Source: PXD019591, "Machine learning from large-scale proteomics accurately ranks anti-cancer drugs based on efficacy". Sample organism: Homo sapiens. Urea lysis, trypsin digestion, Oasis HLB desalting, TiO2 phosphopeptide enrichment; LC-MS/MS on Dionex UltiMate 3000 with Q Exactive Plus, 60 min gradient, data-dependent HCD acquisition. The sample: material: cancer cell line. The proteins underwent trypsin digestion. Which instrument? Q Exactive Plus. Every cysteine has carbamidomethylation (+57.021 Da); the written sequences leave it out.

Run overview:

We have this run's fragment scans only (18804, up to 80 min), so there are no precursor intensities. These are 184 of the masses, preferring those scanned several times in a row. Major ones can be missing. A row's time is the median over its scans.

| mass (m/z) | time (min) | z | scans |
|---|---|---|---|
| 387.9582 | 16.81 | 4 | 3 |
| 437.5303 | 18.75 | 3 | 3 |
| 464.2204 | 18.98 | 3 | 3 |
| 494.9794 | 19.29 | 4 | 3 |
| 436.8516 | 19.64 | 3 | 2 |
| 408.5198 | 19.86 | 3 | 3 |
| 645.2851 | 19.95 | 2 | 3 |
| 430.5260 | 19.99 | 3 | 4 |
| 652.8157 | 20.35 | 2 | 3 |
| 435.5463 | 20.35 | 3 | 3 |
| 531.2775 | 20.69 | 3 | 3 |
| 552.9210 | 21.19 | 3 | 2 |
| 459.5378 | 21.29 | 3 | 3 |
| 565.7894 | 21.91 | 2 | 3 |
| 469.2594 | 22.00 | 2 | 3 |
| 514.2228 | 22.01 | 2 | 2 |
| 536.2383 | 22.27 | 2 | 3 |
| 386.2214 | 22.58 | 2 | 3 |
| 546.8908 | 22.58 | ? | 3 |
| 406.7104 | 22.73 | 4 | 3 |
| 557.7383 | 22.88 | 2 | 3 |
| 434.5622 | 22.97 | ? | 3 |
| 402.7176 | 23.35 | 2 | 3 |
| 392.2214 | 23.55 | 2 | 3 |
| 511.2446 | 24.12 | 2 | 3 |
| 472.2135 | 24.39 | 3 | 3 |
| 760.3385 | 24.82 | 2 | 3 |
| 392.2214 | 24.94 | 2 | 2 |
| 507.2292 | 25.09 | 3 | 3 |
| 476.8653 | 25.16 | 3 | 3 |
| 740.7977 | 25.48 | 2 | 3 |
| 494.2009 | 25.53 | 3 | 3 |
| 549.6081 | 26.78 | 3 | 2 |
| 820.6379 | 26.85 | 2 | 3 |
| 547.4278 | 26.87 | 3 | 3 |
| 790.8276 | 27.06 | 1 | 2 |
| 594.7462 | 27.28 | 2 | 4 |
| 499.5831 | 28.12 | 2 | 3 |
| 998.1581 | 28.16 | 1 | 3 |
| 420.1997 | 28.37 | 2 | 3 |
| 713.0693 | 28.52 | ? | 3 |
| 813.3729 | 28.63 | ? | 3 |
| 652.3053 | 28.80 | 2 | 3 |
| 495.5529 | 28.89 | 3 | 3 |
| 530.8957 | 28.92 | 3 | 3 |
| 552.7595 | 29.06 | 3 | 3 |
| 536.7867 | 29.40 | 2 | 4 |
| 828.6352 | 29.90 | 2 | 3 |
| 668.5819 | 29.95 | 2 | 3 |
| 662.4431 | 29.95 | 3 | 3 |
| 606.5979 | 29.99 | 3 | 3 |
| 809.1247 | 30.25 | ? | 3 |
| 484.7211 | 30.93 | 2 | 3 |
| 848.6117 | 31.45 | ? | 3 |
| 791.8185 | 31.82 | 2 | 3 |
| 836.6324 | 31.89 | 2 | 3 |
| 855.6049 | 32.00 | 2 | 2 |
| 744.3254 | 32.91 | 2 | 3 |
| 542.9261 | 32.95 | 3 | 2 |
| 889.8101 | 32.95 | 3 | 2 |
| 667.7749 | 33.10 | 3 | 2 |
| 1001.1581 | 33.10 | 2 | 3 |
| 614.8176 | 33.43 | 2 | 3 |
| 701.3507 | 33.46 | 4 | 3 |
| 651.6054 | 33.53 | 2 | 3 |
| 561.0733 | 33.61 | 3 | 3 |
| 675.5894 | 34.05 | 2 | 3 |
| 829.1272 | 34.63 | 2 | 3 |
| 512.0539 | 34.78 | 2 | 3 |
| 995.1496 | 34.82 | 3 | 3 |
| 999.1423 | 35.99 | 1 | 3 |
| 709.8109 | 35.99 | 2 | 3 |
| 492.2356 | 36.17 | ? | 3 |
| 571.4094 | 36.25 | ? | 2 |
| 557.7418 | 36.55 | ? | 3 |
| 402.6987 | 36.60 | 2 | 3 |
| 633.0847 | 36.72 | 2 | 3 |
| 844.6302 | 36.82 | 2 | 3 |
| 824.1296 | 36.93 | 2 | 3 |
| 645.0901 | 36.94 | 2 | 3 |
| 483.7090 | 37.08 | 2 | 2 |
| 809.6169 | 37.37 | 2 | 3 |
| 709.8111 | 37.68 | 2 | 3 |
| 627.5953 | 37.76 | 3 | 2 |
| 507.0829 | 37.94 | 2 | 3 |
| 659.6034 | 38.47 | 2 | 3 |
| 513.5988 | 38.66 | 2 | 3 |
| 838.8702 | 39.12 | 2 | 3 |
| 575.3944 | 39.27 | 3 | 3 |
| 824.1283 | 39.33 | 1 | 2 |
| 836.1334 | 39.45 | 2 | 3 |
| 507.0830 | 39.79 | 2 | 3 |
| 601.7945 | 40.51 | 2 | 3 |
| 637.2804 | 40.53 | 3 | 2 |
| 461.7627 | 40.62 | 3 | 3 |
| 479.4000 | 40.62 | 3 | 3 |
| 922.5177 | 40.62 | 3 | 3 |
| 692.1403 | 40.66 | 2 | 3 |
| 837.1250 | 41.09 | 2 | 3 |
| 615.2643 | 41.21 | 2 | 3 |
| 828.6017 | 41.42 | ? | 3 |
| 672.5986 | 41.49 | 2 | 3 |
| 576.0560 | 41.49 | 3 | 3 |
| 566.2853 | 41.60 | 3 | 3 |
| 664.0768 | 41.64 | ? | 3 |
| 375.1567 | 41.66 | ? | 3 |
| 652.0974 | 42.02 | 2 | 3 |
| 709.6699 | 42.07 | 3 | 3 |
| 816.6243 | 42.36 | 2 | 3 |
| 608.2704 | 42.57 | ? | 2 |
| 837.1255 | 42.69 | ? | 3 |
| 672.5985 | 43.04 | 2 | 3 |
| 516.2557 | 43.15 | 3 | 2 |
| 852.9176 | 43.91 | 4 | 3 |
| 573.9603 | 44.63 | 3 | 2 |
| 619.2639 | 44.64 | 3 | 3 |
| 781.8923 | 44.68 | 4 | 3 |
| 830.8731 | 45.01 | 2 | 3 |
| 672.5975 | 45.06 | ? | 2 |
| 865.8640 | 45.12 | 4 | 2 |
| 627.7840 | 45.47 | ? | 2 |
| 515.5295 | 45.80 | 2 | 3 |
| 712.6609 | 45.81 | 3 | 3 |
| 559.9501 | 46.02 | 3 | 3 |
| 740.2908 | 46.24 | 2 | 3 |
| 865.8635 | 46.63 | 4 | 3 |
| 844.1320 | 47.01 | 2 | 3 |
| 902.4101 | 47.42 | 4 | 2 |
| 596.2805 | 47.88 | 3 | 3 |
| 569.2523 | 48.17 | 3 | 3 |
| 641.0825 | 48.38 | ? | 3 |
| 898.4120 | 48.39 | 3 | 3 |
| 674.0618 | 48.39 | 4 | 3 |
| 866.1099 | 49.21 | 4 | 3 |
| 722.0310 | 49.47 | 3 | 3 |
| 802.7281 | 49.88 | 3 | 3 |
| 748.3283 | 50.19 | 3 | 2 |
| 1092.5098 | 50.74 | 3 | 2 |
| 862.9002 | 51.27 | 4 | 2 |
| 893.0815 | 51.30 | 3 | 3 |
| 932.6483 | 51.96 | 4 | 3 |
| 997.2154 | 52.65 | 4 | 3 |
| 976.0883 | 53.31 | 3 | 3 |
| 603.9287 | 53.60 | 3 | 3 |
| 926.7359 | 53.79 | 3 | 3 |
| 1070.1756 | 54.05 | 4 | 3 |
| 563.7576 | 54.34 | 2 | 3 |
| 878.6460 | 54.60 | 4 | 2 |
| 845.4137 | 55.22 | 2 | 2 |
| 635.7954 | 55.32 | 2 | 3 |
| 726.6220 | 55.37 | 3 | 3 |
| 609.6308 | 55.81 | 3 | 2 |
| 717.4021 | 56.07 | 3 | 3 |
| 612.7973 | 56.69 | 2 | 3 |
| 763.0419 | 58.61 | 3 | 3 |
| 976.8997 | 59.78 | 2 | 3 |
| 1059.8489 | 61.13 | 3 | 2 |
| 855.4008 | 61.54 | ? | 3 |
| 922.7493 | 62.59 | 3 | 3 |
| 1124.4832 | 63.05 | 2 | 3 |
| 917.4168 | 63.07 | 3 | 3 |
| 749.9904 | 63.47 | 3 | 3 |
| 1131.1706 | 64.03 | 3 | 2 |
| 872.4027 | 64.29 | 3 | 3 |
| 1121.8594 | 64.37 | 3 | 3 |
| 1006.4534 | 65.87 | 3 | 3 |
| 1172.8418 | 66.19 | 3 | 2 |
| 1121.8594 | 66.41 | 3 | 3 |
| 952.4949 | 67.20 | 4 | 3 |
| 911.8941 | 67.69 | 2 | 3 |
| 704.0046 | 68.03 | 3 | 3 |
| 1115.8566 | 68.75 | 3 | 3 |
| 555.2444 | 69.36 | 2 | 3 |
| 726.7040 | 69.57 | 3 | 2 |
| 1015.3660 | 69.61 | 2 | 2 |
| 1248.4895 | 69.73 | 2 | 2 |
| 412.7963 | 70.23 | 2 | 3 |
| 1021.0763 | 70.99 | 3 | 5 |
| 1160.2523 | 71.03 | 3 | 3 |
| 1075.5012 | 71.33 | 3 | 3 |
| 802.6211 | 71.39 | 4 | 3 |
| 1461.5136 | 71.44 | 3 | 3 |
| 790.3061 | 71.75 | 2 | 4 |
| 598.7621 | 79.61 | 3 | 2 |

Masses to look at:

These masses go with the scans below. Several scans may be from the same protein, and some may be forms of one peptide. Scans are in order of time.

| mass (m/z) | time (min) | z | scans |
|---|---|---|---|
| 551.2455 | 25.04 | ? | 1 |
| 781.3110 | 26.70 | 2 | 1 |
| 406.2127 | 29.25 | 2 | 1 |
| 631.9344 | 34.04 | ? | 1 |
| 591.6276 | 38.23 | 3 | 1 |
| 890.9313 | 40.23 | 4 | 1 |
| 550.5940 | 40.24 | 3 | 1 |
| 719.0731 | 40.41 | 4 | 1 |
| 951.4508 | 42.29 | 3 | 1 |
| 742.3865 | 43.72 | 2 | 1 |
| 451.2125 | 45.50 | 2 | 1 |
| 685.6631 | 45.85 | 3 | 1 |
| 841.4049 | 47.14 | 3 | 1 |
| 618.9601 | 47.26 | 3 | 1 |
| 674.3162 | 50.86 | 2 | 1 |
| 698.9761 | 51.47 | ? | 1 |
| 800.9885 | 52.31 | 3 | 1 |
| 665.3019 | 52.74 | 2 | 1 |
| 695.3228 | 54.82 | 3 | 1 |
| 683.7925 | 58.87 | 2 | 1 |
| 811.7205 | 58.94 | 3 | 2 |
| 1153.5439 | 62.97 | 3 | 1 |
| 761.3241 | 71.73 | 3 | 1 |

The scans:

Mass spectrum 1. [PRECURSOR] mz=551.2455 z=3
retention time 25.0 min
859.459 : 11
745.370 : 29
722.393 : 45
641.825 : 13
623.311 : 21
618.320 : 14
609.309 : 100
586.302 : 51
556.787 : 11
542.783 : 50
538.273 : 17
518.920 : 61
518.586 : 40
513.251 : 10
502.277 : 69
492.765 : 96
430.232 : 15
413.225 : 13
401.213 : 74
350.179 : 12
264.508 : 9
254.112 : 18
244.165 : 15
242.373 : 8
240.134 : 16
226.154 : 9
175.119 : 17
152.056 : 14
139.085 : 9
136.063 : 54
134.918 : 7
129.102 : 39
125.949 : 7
Rank 1: S[+79.9663]PSESPQHIAHPER
Match confidence: strong
Runners-up: SPS[+79.9663]ESPQHIAHPER, very weak
Too few site-determining ions to place the modification firmly.
From: Zinc finger FYVE domain-containing protein 26 (ZFYVE26, Q68DK2)
Peak annotations, taking the likeliest candidate: 175.12 is y1, 254.11 is b3-H3PO4, 401.21 is y3, 430.23 is y7++, 518.59 is p-H3PO4+++, 518.92 is p-H3PO4+++ iso1, 538.27 is y4, 542.78 is y9++, 586.30 is y10++, 609.31 is y5, 641.83 is y11-H2O++, 722.39 is y6, 859.46 is y7

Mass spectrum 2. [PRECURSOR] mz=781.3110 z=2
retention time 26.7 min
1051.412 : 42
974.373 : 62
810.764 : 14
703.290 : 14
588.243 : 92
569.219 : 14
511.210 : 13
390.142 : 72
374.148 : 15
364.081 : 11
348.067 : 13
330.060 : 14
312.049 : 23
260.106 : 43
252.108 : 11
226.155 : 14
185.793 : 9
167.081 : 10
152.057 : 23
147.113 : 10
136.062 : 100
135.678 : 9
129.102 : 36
Rank 1: MQNHGYENPTY[+79.9663]K
Match confidence: strong
From: Amyloid beta precursor like protein 2 (APLP2, Q06481)
Peak annotations: 129.10 is y1-H2O, 147.11 is y1, 252.11 is internal NH, 260.11 is b2, 374.15 is b3, 390.14 is y2, 511.21 is b4, 588.24 is y4, 974.37 is b8, 1051.41 is y8

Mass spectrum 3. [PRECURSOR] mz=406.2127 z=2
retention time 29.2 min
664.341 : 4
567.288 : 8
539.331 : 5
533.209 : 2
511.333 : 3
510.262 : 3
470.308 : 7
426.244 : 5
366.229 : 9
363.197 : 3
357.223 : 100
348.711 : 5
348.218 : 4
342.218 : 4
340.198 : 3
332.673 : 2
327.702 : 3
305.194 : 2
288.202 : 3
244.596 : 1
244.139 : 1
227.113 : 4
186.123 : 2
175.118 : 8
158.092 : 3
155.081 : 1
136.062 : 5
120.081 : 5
Rank 1: GKVGKS[+79.9663]R
Match confidence: weak
From: pre-rRNA 2'-O-ribose RNA methyltransferase FTSJ3 (FTSJ3, Q8IY81), if the peptide is right
Peak annotations: 158.09 is y1-NH3, 175.12 is y1, 186.12 is b2, 244.14 is y2-H3PO4, 342.22 is b4, 357.22 is p-H3PO4++, 470.31 is b5, 539.33 is b6-H3PO4

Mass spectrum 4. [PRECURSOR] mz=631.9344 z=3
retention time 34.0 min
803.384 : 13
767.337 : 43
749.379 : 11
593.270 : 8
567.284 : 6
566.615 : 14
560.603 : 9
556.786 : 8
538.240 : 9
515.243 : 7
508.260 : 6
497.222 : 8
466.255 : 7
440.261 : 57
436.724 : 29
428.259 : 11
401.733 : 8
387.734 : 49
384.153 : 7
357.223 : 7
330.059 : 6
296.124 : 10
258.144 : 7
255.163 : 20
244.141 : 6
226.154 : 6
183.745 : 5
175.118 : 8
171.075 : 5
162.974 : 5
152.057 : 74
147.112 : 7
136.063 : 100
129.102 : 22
Rank 1: SRLT[+79.9663]PVS[+79.9663]PESSSTEEK
Match confidence: strong
From: Sequestosome-1 (SQSTM1, Q13501)
Peak annotations: 129.10 is y1-H2O, 147.11 is y1, 244.14 is b2, 258.14 is y2-H2O, 357.22 is b3, 440.26 is b4-H3PO4, 497.22 is y9++, 515.24 is b9-H3PO4++, 538.24 is b4, 593.27 is y5, 767.34 is y7, 803.38 is b7-H3PO4

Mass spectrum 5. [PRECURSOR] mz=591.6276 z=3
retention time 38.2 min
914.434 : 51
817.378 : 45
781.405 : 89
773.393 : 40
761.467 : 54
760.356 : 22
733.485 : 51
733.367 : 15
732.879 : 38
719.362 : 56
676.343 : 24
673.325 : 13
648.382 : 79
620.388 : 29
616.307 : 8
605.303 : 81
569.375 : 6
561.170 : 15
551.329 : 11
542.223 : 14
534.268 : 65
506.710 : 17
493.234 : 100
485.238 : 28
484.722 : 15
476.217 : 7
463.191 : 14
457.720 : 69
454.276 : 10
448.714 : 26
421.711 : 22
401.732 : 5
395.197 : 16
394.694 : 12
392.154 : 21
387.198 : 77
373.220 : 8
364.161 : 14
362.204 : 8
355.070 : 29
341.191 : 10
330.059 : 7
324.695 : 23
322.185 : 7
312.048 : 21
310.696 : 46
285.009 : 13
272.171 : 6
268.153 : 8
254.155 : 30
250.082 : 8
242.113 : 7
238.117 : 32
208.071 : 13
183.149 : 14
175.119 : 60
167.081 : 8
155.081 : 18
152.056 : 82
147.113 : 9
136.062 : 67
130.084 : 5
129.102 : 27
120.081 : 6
Rank 1: LPSRPPLPGSGGS[+79.9663]QSGAK
Match confidence: weak
Runners-up: LPSRPPLPGSGGSQS[+79.9663]GAK, very weak; LPSRPPLPGS[+79.9663]GGSQSGAK, very weak
Too few site-determining ions to place the modification firmly.
From: Protein phosphatase methylesterase 1 (PPME1, Q9Y570)
Peak annotations, taking the likeliest candidate: 129.10 is y1-H2O, 130.08 is y1-NH3, 147.11 is y1, 183.15 is a2, 242.11 is internal PGS, 324.70 is b6++, 341.19 is internal PSR, 362.20 is y4, 454.28 is b4, 457.72 is y11-H3PO4++, 506.71 is y11++, 551.33 is b5, 616.31 is y7-H3PO4, 620.39 is a6, 648.38 is b6, 673.33 is y8-H3PO4, 732.88 is y16-H3PO4++, 760.36 is y9-H3PO4, 761.47 is b7, 781.41 is y17-H3PO4++, 817.38 is y10-H3PO4, 914.43 is y11-H3PO4

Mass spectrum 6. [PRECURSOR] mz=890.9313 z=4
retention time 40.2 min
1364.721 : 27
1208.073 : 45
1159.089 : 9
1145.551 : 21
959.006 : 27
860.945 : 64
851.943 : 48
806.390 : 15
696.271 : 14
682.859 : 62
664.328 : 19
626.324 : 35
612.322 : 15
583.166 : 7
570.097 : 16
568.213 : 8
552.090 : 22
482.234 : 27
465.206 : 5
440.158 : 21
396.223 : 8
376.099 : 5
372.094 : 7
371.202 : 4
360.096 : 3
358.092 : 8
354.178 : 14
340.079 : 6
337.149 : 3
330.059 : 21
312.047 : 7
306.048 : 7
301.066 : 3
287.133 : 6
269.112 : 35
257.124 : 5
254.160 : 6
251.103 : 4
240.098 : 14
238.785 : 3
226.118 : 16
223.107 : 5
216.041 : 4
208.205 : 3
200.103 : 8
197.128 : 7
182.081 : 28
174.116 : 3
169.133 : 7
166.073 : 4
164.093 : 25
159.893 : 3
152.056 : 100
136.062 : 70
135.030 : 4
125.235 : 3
Rank 1: RPLEQQQPHHIPTSAPVY[+79.9663]QQPQQQPVAQSY
Match confidence: strong
From: LIM and SH3 domain protein 1 (LASP1, Q14847)
Peak annotations: 182.08 is y1, 216.04 is imm(Y(ph)), 251.10 is y2-H2O, 254.16 is b2, 269.11 is y2, 287.13 is internal AQS, 354.18 is internal QQP, 396.22 is internal QPVA, 440.16 is internal PVY[+79.9663], 482.23 is internal QQQP, 568.21 is internal PVY[+79.9663]Q, 626.32 is b10++, 664.33 is y6, 682.86 is b11++, 696.27 is internal PVY[+79.9663]QQ, 851.94 is b15-H2O++, 860.95 is b15++, 959.01 is b17++, 1145.55 is y10, 1364.72 is b11

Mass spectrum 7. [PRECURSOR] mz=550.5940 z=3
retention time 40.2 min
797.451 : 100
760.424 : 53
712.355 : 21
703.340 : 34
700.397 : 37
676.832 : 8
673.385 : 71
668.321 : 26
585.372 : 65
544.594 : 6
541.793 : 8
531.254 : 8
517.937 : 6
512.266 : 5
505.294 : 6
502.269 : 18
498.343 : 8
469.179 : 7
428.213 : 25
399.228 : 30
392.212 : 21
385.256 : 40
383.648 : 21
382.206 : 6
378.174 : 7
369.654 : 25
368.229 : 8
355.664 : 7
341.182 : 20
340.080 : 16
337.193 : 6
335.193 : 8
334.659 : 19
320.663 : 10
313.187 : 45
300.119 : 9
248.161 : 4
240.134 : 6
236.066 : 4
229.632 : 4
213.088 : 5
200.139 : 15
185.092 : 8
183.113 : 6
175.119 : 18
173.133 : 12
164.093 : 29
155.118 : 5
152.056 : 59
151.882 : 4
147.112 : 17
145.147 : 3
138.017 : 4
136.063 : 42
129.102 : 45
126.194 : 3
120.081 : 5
Rank 1: KAS[+79.9663]FDHSPDSLPLR
Match confidence: moderate
Runners-up: KASFDHS[+79.9663]PDSLPLR, very weak
Too few site-determining ions to place the modification firmly.
From: Lysine-specific histone demethylase 2 (KDM1B, Q8NB78)
Peak annotations, taking the likeliest candidate: 120.08 is imm(F), 175.12 is y1, 183.11 is b2-NH3, 185.09 is internal SP, 200.14 is b2, 213.09 is internal PD, 300.12 is internal SPD, 334.66 is b6-H3PO4++, 368.23 is y3-NH3, 378.17 is b7-H3PO4++, 383.65 is b6++, 385.26 is y3, 399.23 is y7++, 498.34 is y4, 502.27 is y9-H2O++, 517.94 is p-H3PO4+++, 531.25 is b5-H3PO4, 544.59 is p-H2O+++, 585.37 is y5, 668.32 is b6-H3PO4, 676.83 is y12-H3PO4++, 700.40 is y6, 712.36 is y13-H3PO4++, 797.45 is y7

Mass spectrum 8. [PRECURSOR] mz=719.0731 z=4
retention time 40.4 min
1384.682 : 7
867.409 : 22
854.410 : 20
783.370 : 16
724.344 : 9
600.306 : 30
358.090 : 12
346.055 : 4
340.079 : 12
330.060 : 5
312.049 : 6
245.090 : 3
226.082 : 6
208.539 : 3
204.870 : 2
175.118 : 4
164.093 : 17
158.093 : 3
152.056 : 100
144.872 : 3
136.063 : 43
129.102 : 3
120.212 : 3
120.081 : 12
Rank 1: RAPSTSPS[+79.9663]FEGTQETYTVAHEENVR
Match confidence: moderate
Runners-up: RAPSTS[+79.9663]PSFEGTQETYTVAHEENVR, very weak
Too few site-determining ions to place the modification firmly.
From: MAPK regulated corepressor interacting protein 2 (MCRIP2, Q9BUT9), if the peptide is right
Peak annotations, taking the likeliest candidate: 120.08 is imm(F), 158.09 is y1-NH3, 175.12 is y1, 600.31 is b6, 724.34 is y12++, 783.37 is y6, 854.41 is y7, 867.41 is y15++

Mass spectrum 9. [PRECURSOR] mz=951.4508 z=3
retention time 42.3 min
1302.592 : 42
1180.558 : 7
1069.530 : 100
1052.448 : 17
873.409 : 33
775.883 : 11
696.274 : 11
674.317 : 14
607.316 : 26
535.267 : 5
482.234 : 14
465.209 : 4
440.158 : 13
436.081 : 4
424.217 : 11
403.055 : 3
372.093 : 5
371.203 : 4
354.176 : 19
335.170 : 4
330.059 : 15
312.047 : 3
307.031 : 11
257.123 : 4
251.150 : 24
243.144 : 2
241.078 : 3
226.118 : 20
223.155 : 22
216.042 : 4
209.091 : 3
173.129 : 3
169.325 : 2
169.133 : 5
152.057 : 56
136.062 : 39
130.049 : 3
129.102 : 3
Rank 1: HIPTSAPVY[+79.9663]QQPQQQPVAQSYGGYK
Match confidence: strong
From: LIM and SH3 domain protein 1 (LASP1, Q14847)
Peak annotations: 129.10 is y1-H2O, 216.04 is imm(Y(ph)), 223.16 is a2, 226.12 is internal QP, 251.15 is b2, 257.12 is internal QQ, 354.18 is internal QQP, 372.09 is internal Y[+79.9663]Q, 424.22 is y4, 440.16 is internal PVY[+79.9663], 482.23 is internal QQPQ, 535.27 is y10++, 607.32 is b6, 674.32 is y6, 696.27 is internal PVY[+79.9663]QQ, 775.88 is y14++, 873.41 is y8, 1069.53 is y10, 1180.56 is y11-NH3, 1302.59 is b11

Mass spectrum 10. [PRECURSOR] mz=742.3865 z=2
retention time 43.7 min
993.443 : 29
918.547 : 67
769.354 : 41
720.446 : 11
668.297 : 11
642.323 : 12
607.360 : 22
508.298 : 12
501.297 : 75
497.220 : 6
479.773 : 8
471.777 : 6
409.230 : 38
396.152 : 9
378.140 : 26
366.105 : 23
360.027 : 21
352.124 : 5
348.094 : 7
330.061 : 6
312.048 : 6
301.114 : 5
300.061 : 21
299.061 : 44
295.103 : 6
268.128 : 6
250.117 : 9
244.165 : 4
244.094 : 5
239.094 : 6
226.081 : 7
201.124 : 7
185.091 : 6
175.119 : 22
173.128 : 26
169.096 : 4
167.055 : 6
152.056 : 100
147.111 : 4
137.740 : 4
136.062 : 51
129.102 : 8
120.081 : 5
Rank 1: TVPST[+79.9663]PTLVVPHR
Match confidence: strong
Runners-up: TVPS[+79.9663]TPTLVVPHR, very weak
Too few site-determining ions to place the modification firmly.
From: Nucleoprotein TPR (TPR, P12270)
Peak annotations, taking the likeliest candidate: 173.13 is a2, 175.12 is y1, 201.12 is b2, 348.09 is internal PST[+79.9663]-H2O, 366.11 is internal PST[+79.9663], 409.23 is y3, 501.30 is y9-H3PO4++, 508.30 is y4, 607.36 is y5, 642.32 is y11++, 720.45 is y6, 918.55 is y8

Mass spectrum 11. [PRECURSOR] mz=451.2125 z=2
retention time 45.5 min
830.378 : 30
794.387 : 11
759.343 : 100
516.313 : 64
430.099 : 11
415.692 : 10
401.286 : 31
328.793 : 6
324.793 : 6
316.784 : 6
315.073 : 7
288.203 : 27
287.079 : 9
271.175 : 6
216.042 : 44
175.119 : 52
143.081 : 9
Rank 1: AAY[+79.9663]DILR
Match confidence: very strong
From: XIAP-associated factor 1 (XAF1, Q6GPH4)
Peak annotations: 143.08 is b2, 175.12 is y1, 216.04 is imm(Y(ph)), 271.18 is y2-NH3, 287.08 is internal AY[+79.9663]-CO, 288.20 is y2, 315.07 is internal AY[+79.9663], 401.29 is y3, 415.69 is y6++, 430.10 is internal AY[+79.9663]D, 516.31 is y4, 759.34 is y5, 830.38 is y6

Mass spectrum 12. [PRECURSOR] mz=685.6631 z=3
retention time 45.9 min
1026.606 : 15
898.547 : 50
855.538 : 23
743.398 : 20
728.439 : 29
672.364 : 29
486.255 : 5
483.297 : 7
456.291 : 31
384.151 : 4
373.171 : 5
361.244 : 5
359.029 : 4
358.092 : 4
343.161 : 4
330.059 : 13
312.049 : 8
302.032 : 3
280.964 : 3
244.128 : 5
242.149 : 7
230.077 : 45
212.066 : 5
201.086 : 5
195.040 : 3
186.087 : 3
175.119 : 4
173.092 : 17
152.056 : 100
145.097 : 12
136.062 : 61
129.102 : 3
Rank 1: TAAELLQSQGSQAGGS[+79.9663]QTLK
Match confidence: strong
From: Septin-6 (SEPTIN6, Q14141)
Peak annotations: 129.10 is y1-H2O, 145.10 is a2, 173.09 is b2, 244.13 is b3, 361.24 is y3, 373.17 is b4, 486.26 is b5, 672.36 is y7-H3PO4, 743.40 is y8-H3PO4

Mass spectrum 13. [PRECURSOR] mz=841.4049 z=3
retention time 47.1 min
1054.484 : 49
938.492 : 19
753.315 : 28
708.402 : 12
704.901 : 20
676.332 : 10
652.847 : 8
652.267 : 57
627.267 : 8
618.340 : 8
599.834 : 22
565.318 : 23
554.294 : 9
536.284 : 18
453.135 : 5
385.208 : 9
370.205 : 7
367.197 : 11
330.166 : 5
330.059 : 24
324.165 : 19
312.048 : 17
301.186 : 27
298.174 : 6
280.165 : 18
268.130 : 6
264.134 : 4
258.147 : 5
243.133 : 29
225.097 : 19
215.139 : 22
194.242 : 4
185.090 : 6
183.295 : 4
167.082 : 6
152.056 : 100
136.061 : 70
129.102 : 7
Rank 1: SHVSSEPYEPIS[+79.9663]PPQVPVVHEK
Match confidence: strong
From: Nuclear receptor corepressor 1 (NCOR1, O75376)
Peak annotations: 129.10 is y1-H2O, 225.10 is b2, 324.17 is b3, 565.32 is y10++, 599.83 is y11-H3PO4++, 627.27 is b6, 704.90 is y13-H3PO4++, 708.40 is y6

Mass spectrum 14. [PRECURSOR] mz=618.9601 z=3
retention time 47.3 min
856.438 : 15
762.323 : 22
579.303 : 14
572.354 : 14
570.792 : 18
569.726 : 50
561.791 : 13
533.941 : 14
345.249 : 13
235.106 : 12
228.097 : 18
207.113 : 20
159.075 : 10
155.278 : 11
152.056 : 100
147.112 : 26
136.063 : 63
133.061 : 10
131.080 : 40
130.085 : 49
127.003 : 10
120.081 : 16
Rank 1: SAS[+79.9663]ATSLTLSHCVDVVK
Match confidence: weak
Runners-up: SASATS[+79.9663]LTLSHCVDVVK, very weak; SASAT[+79.9663]SLTLSHCVDVVK, very weak; S[+79.9663]ASATSLTLSHCVDVVK, very weak
Too few site-determining ions to place the modification firmly.
From: Protein Atg16l2 (ATG16L2, Q8NAA4)
Peak annotations, taking the likeliest candidate: 130.09 is y1-NH3, 131.08 is a2, 147.11 is y1, 159.08 is b2, 228.10 is b3-H3PO4, 345.25 is y3, 570.79 is y10-NH3++, 579.30 is y10++, 856.44 is y7

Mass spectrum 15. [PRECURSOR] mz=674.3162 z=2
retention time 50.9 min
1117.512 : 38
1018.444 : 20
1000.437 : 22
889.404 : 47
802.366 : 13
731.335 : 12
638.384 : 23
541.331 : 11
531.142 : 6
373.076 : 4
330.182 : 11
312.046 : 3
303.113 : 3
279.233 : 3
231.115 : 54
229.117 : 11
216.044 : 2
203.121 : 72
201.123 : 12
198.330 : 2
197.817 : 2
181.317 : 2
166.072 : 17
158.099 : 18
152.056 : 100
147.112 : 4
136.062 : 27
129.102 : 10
Rank 1: MVVESAY[+79.9663]EVIK
Match confidence: very strong
From: L-lactate dehydrogenase B chain (LDHB, P07195)
Peak annotations: 129.10 is y1-H2O, 147.11 is y1, 201.12 is internal VE-CO, 203.12 is a2, 229.12 is internal VE, 231.12 is b2, 330.18 is b3, 373.08 is internal Y[+79.9663]E, 531.14 is internal ESAY[+79.9663], 731.34 is y5, 802.37 is y6, 889.40 is y7, 1000.44 is y8-H2O, 1018.44 is y8, 1117.51 is y9

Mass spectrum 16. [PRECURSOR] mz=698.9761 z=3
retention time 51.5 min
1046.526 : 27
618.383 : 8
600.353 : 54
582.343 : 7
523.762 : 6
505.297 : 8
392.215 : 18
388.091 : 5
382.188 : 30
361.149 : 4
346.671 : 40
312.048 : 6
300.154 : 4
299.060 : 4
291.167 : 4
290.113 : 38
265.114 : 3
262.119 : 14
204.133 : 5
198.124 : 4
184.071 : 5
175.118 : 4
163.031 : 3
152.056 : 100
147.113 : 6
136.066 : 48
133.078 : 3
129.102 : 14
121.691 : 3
Rank 1: S[+79.9663]GYAFAHQEGYGELITSGK
Match confidence: strong
From: Probable phospholipid-transporting ATPase IM (ATP8B4, Q8TF62)
Peak annotations: 129.10 is y1-H2O, 147.11 is y1, 204.13 is y2, 290.11 is b3-H3PO4, 291.17 is y3, 300.15 is internal GEL, 361.15 is b4-H3PO4, 388.09 is b3, 392.22 is y4, 505.30 is y5, 618.38 is y6

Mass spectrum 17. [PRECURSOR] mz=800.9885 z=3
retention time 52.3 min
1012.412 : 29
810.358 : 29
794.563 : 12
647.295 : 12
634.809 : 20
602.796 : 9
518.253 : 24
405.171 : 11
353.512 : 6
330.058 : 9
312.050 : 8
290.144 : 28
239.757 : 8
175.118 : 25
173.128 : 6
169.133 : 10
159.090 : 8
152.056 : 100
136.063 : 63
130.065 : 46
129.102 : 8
Rank 1: KNTFTAWS[+79.9663]DEESDYEIDDR
Match confidence: weak
Runners-up: KNTFT[+79.9663]AWSDEESDYEIDDR, very weak; KNT[+79.9663]FTAWSDEESDYEIDDR, very weak
Too few site-determining ions to place the modification firmly.
From: La-related protein 1 (LARP1, Q6PKG0)
Peak annotations, taking the likeliest candidate: 159.09 is imm(W), 175.12 is y1, 290.14 is y2, 405.17 is y3, 518.25 is y4, 647.30 is y5, 810.36 is y6, 1012.41 is y8

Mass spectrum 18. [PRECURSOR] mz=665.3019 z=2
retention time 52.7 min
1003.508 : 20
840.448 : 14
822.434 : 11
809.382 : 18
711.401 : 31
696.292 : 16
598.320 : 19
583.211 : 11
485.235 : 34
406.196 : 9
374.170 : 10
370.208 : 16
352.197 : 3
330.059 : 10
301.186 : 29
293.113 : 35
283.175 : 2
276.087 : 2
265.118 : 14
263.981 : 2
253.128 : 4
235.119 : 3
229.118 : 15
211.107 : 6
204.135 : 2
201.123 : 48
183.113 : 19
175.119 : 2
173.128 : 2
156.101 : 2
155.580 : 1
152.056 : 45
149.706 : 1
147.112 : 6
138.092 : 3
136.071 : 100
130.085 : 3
Rank 1: EVYELLDS[+79.9663]PGK
Match confidence: very strong
From: Bifunctional phosphoribosylaminoimidazole carboxylase/phosphoribosylaminoimidazole succinocarboxamide synthetase (PAICS, P22234)
Peak annotations: 130.09 is y1-NH3, 147.11 is y1, 201.12 is a2, 204.14 is y2, 211.11 is b2-H2O, 229.12 is b2, 265.12 is internal YE-CO, 283.18 is y3-H2O, 293.11 is internal YE, 301.19 is y3, 370.21 is y4-H3PO4, 374.17 is b3-H2O, 406.20 is internal YEL, 485.24 is y5-H3PO4, 583.21 is y5, 598.32 is y6-H3PO4, 696.29 is y6, 711.40 is y7-H3PO4, 809.38 is y7, 840.45 is y8-H3PO4, 1003.51 is y9-H3PO4

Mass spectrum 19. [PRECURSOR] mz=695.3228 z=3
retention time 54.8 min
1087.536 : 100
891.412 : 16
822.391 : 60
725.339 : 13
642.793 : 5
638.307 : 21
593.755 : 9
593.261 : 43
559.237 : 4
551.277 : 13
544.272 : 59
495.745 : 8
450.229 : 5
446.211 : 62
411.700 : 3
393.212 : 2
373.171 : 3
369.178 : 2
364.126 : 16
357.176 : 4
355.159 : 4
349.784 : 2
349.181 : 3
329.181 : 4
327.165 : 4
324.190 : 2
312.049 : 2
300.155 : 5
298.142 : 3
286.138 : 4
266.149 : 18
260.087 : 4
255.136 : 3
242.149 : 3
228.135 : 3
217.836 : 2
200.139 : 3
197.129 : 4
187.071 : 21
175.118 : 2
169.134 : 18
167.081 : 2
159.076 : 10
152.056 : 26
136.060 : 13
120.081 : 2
Rank 1: DALGDSLQVPVS[+79.9663]PSSTTSSR
Match confidence: very strong
From: PALM2-AKAP2 fusion protein (PALM2AKAP2, Q9Y2D5)
Peak annotations: 159.08 is a2, 169.13 is internal VP-CO, 175.12 is y1, 187.07 is b2, 197.13 is internal VP, 200.14 is internal QV-CO, 228.14 is internal QV, 242.15 is internal LQ, 260.09 is internal GDS, 286.14 is internal LGD, 300.16 is b3, 329.18 is a4, 349.18 is y3, 357.18 is b4, 364.13 is internal PVS[+79.9663], 373.17 is internal LGDS, 411.70 is y8++, 446.21 is y9-H3PO4++, 450.23 is y4, 495.75 is y10-H3PO4++, 544.27 is y11-H3PO4++, 551.28 is y5, 559.24 is b6, 593.26 is y11++, 638.31 is y6, 642.79 is y12++, 725.34 is y7, 822.39 is y8, 891.41 is y9-H3PO4, 1087.54 is y11-H3PO4

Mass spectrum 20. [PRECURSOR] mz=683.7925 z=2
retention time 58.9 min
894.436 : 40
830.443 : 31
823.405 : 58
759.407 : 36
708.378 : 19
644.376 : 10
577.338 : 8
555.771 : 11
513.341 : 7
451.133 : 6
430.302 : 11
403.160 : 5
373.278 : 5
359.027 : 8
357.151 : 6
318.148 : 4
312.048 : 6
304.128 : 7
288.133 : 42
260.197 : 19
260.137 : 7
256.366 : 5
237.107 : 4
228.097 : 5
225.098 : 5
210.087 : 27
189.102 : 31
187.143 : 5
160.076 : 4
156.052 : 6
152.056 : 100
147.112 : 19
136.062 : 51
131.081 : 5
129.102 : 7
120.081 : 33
Rank 1: ASS[+79.9663]FADMM[+15.9949]GILK
Match confidence: weak
Runners-up: AS[+79.9663]SFADMM[+15.9949]GILK, very weak
Too few site-determining ions to place the modification firmly.
From: Mitochondrial fission regulator 1-like (MTFR1L, Q9H019)
Peak annotations, taking the likeliest candidate: 120.08 is imm(F), 129.10 is y1-H2O, 131.08 is a2, 147.11 is y1, 228.10 is b3-H3PO4, 260.20 is y2, 318.15 is internal M[+15.9949]GI, 373.28 is y3, 430.30 is y4, 451.13 is internal DMM[+15.9949]G, 513.34 is y5-CH4SO, 555.77 is y10-H3PO4++, 577.34 is y5, 644.38 is y6-CH4SO, 708.38 is y6, 759.41 is y7-CH4SO, 823.41 is y7, 830.44 is y8-CH4SO, 894.44 is y8

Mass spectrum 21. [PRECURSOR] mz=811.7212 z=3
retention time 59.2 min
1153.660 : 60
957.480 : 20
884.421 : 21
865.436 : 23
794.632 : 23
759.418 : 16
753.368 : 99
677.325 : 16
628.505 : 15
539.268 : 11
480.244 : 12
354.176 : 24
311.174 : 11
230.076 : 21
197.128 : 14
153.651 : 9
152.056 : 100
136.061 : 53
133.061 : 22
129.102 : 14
Rank 1: no peptide assigned

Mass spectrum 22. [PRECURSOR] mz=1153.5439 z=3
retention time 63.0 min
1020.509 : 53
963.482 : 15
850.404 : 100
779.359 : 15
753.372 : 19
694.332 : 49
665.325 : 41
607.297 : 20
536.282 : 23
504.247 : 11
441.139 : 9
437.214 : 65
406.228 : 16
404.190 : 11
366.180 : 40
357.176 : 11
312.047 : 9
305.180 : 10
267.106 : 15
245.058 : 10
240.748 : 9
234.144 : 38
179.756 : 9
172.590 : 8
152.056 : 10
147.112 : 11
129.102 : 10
Rank 1: no peptide assigned

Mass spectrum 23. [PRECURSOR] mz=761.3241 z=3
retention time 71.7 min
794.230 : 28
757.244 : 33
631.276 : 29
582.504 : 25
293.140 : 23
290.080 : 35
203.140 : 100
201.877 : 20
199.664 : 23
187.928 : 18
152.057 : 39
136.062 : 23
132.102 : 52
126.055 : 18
Rank 1: no peptide assigned

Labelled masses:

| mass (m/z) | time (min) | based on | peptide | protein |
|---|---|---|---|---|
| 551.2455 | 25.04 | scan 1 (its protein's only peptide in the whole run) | S[+79.9663]PSESPQHIAHPER (site uncertain) | ZFYVE26 (rests on one peptide) |
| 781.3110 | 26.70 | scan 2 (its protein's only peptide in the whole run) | MQNHGYENPTY[+79.9663]K | APLP2 (rests on one peptide) |
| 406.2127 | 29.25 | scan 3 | GKVGKS[+79.9663]R (uncertain) | FTSJ3, if the peptide is right |
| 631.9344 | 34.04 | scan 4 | SRLT[+79.9663]PVS[+79.9663]PESSSTEEK | SQSTM1 |
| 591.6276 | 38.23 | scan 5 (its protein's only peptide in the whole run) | LPSRPPLPGSGGS[+79.9663]QSGAK (site uncertain) | PPME1 (rests on one peptide) |
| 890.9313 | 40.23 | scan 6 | RPLEQQQPHHIPTSAPVY[+79.9663]QQPQQQPVAQSY | LASP1 |
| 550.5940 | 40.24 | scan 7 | KAS[+79.9663]FDHSPDSLPLR (site uncertain) | KDM1B |
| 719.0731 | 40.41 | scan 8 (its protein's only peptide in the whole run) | RAPSTSPS[+79.9663]FEGTQETYTVAHEENVR (uncertain) | MCRIP2, if the peptide is right (rests on one peptide) |
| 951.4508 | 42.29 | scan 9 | HIPTSAPVY[+79.9663]QQPQQQPVAQSYGGYK | LASP1 |
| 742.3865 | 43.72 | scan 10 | TVPST[+79.9663]PTLVVPHR (site uncertain) | TPR |
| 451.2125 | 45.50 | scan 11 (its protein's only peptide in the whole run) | AAY[+79.9663]DILR | XAF1 (rests on one peptide) |
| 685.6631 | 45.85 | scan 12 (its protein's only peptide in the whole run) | TAAELLQSQGSQAGGS[+79.9663]QTLK | SEPTIN6 (rests on one peptide) |
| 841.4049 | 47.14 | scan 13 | SHVSSEPYEPIS[+79.9663]PPQVPVVHEK | NCOR1 |
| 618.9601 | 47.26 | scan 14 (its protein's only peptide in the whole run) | SAS[+79.9663]ATSLTLSHCVDVVK (site uncertain) | ATG16L2 (rests on one peptide) |
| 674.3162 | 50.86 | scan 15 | MVVESAY[+79.9663]EVIK | LDHB |
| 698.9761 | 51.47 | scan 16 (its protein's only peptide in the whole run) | S[+79.9663]GYAFAHQEGYGELITSGK | ATP8B4 (rests on one peptide) |
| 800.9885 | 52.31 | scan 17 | KNTFTAWS[+79.9663]DEESDYEIDDR (site uncertain) | LARP1 |
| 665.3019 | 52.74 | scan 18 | EVYELLDS[+79.9663]PGK | PAICS |
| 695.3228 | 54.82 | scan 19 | DALGDSLQVPVS[+79.9663]PSSTTSSR | PALM2AKAP2 |
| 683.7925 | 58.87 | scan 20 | ASS[+79.9663]FADMM[+15.9949]GILK (site uncertain) | MTFR1L |
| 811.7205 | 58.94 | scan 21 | unlabelled | - |
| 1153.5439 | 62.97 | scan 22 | unlabelled | - |
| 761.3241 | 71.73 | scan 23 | unlabelled | - |

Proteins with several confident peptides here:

- Scans 6 and 9: 2 peptides of LIM and SH3 domain protein 1 (LASP1, Q14847). These scans cover residues 154-187 of its 261 residues.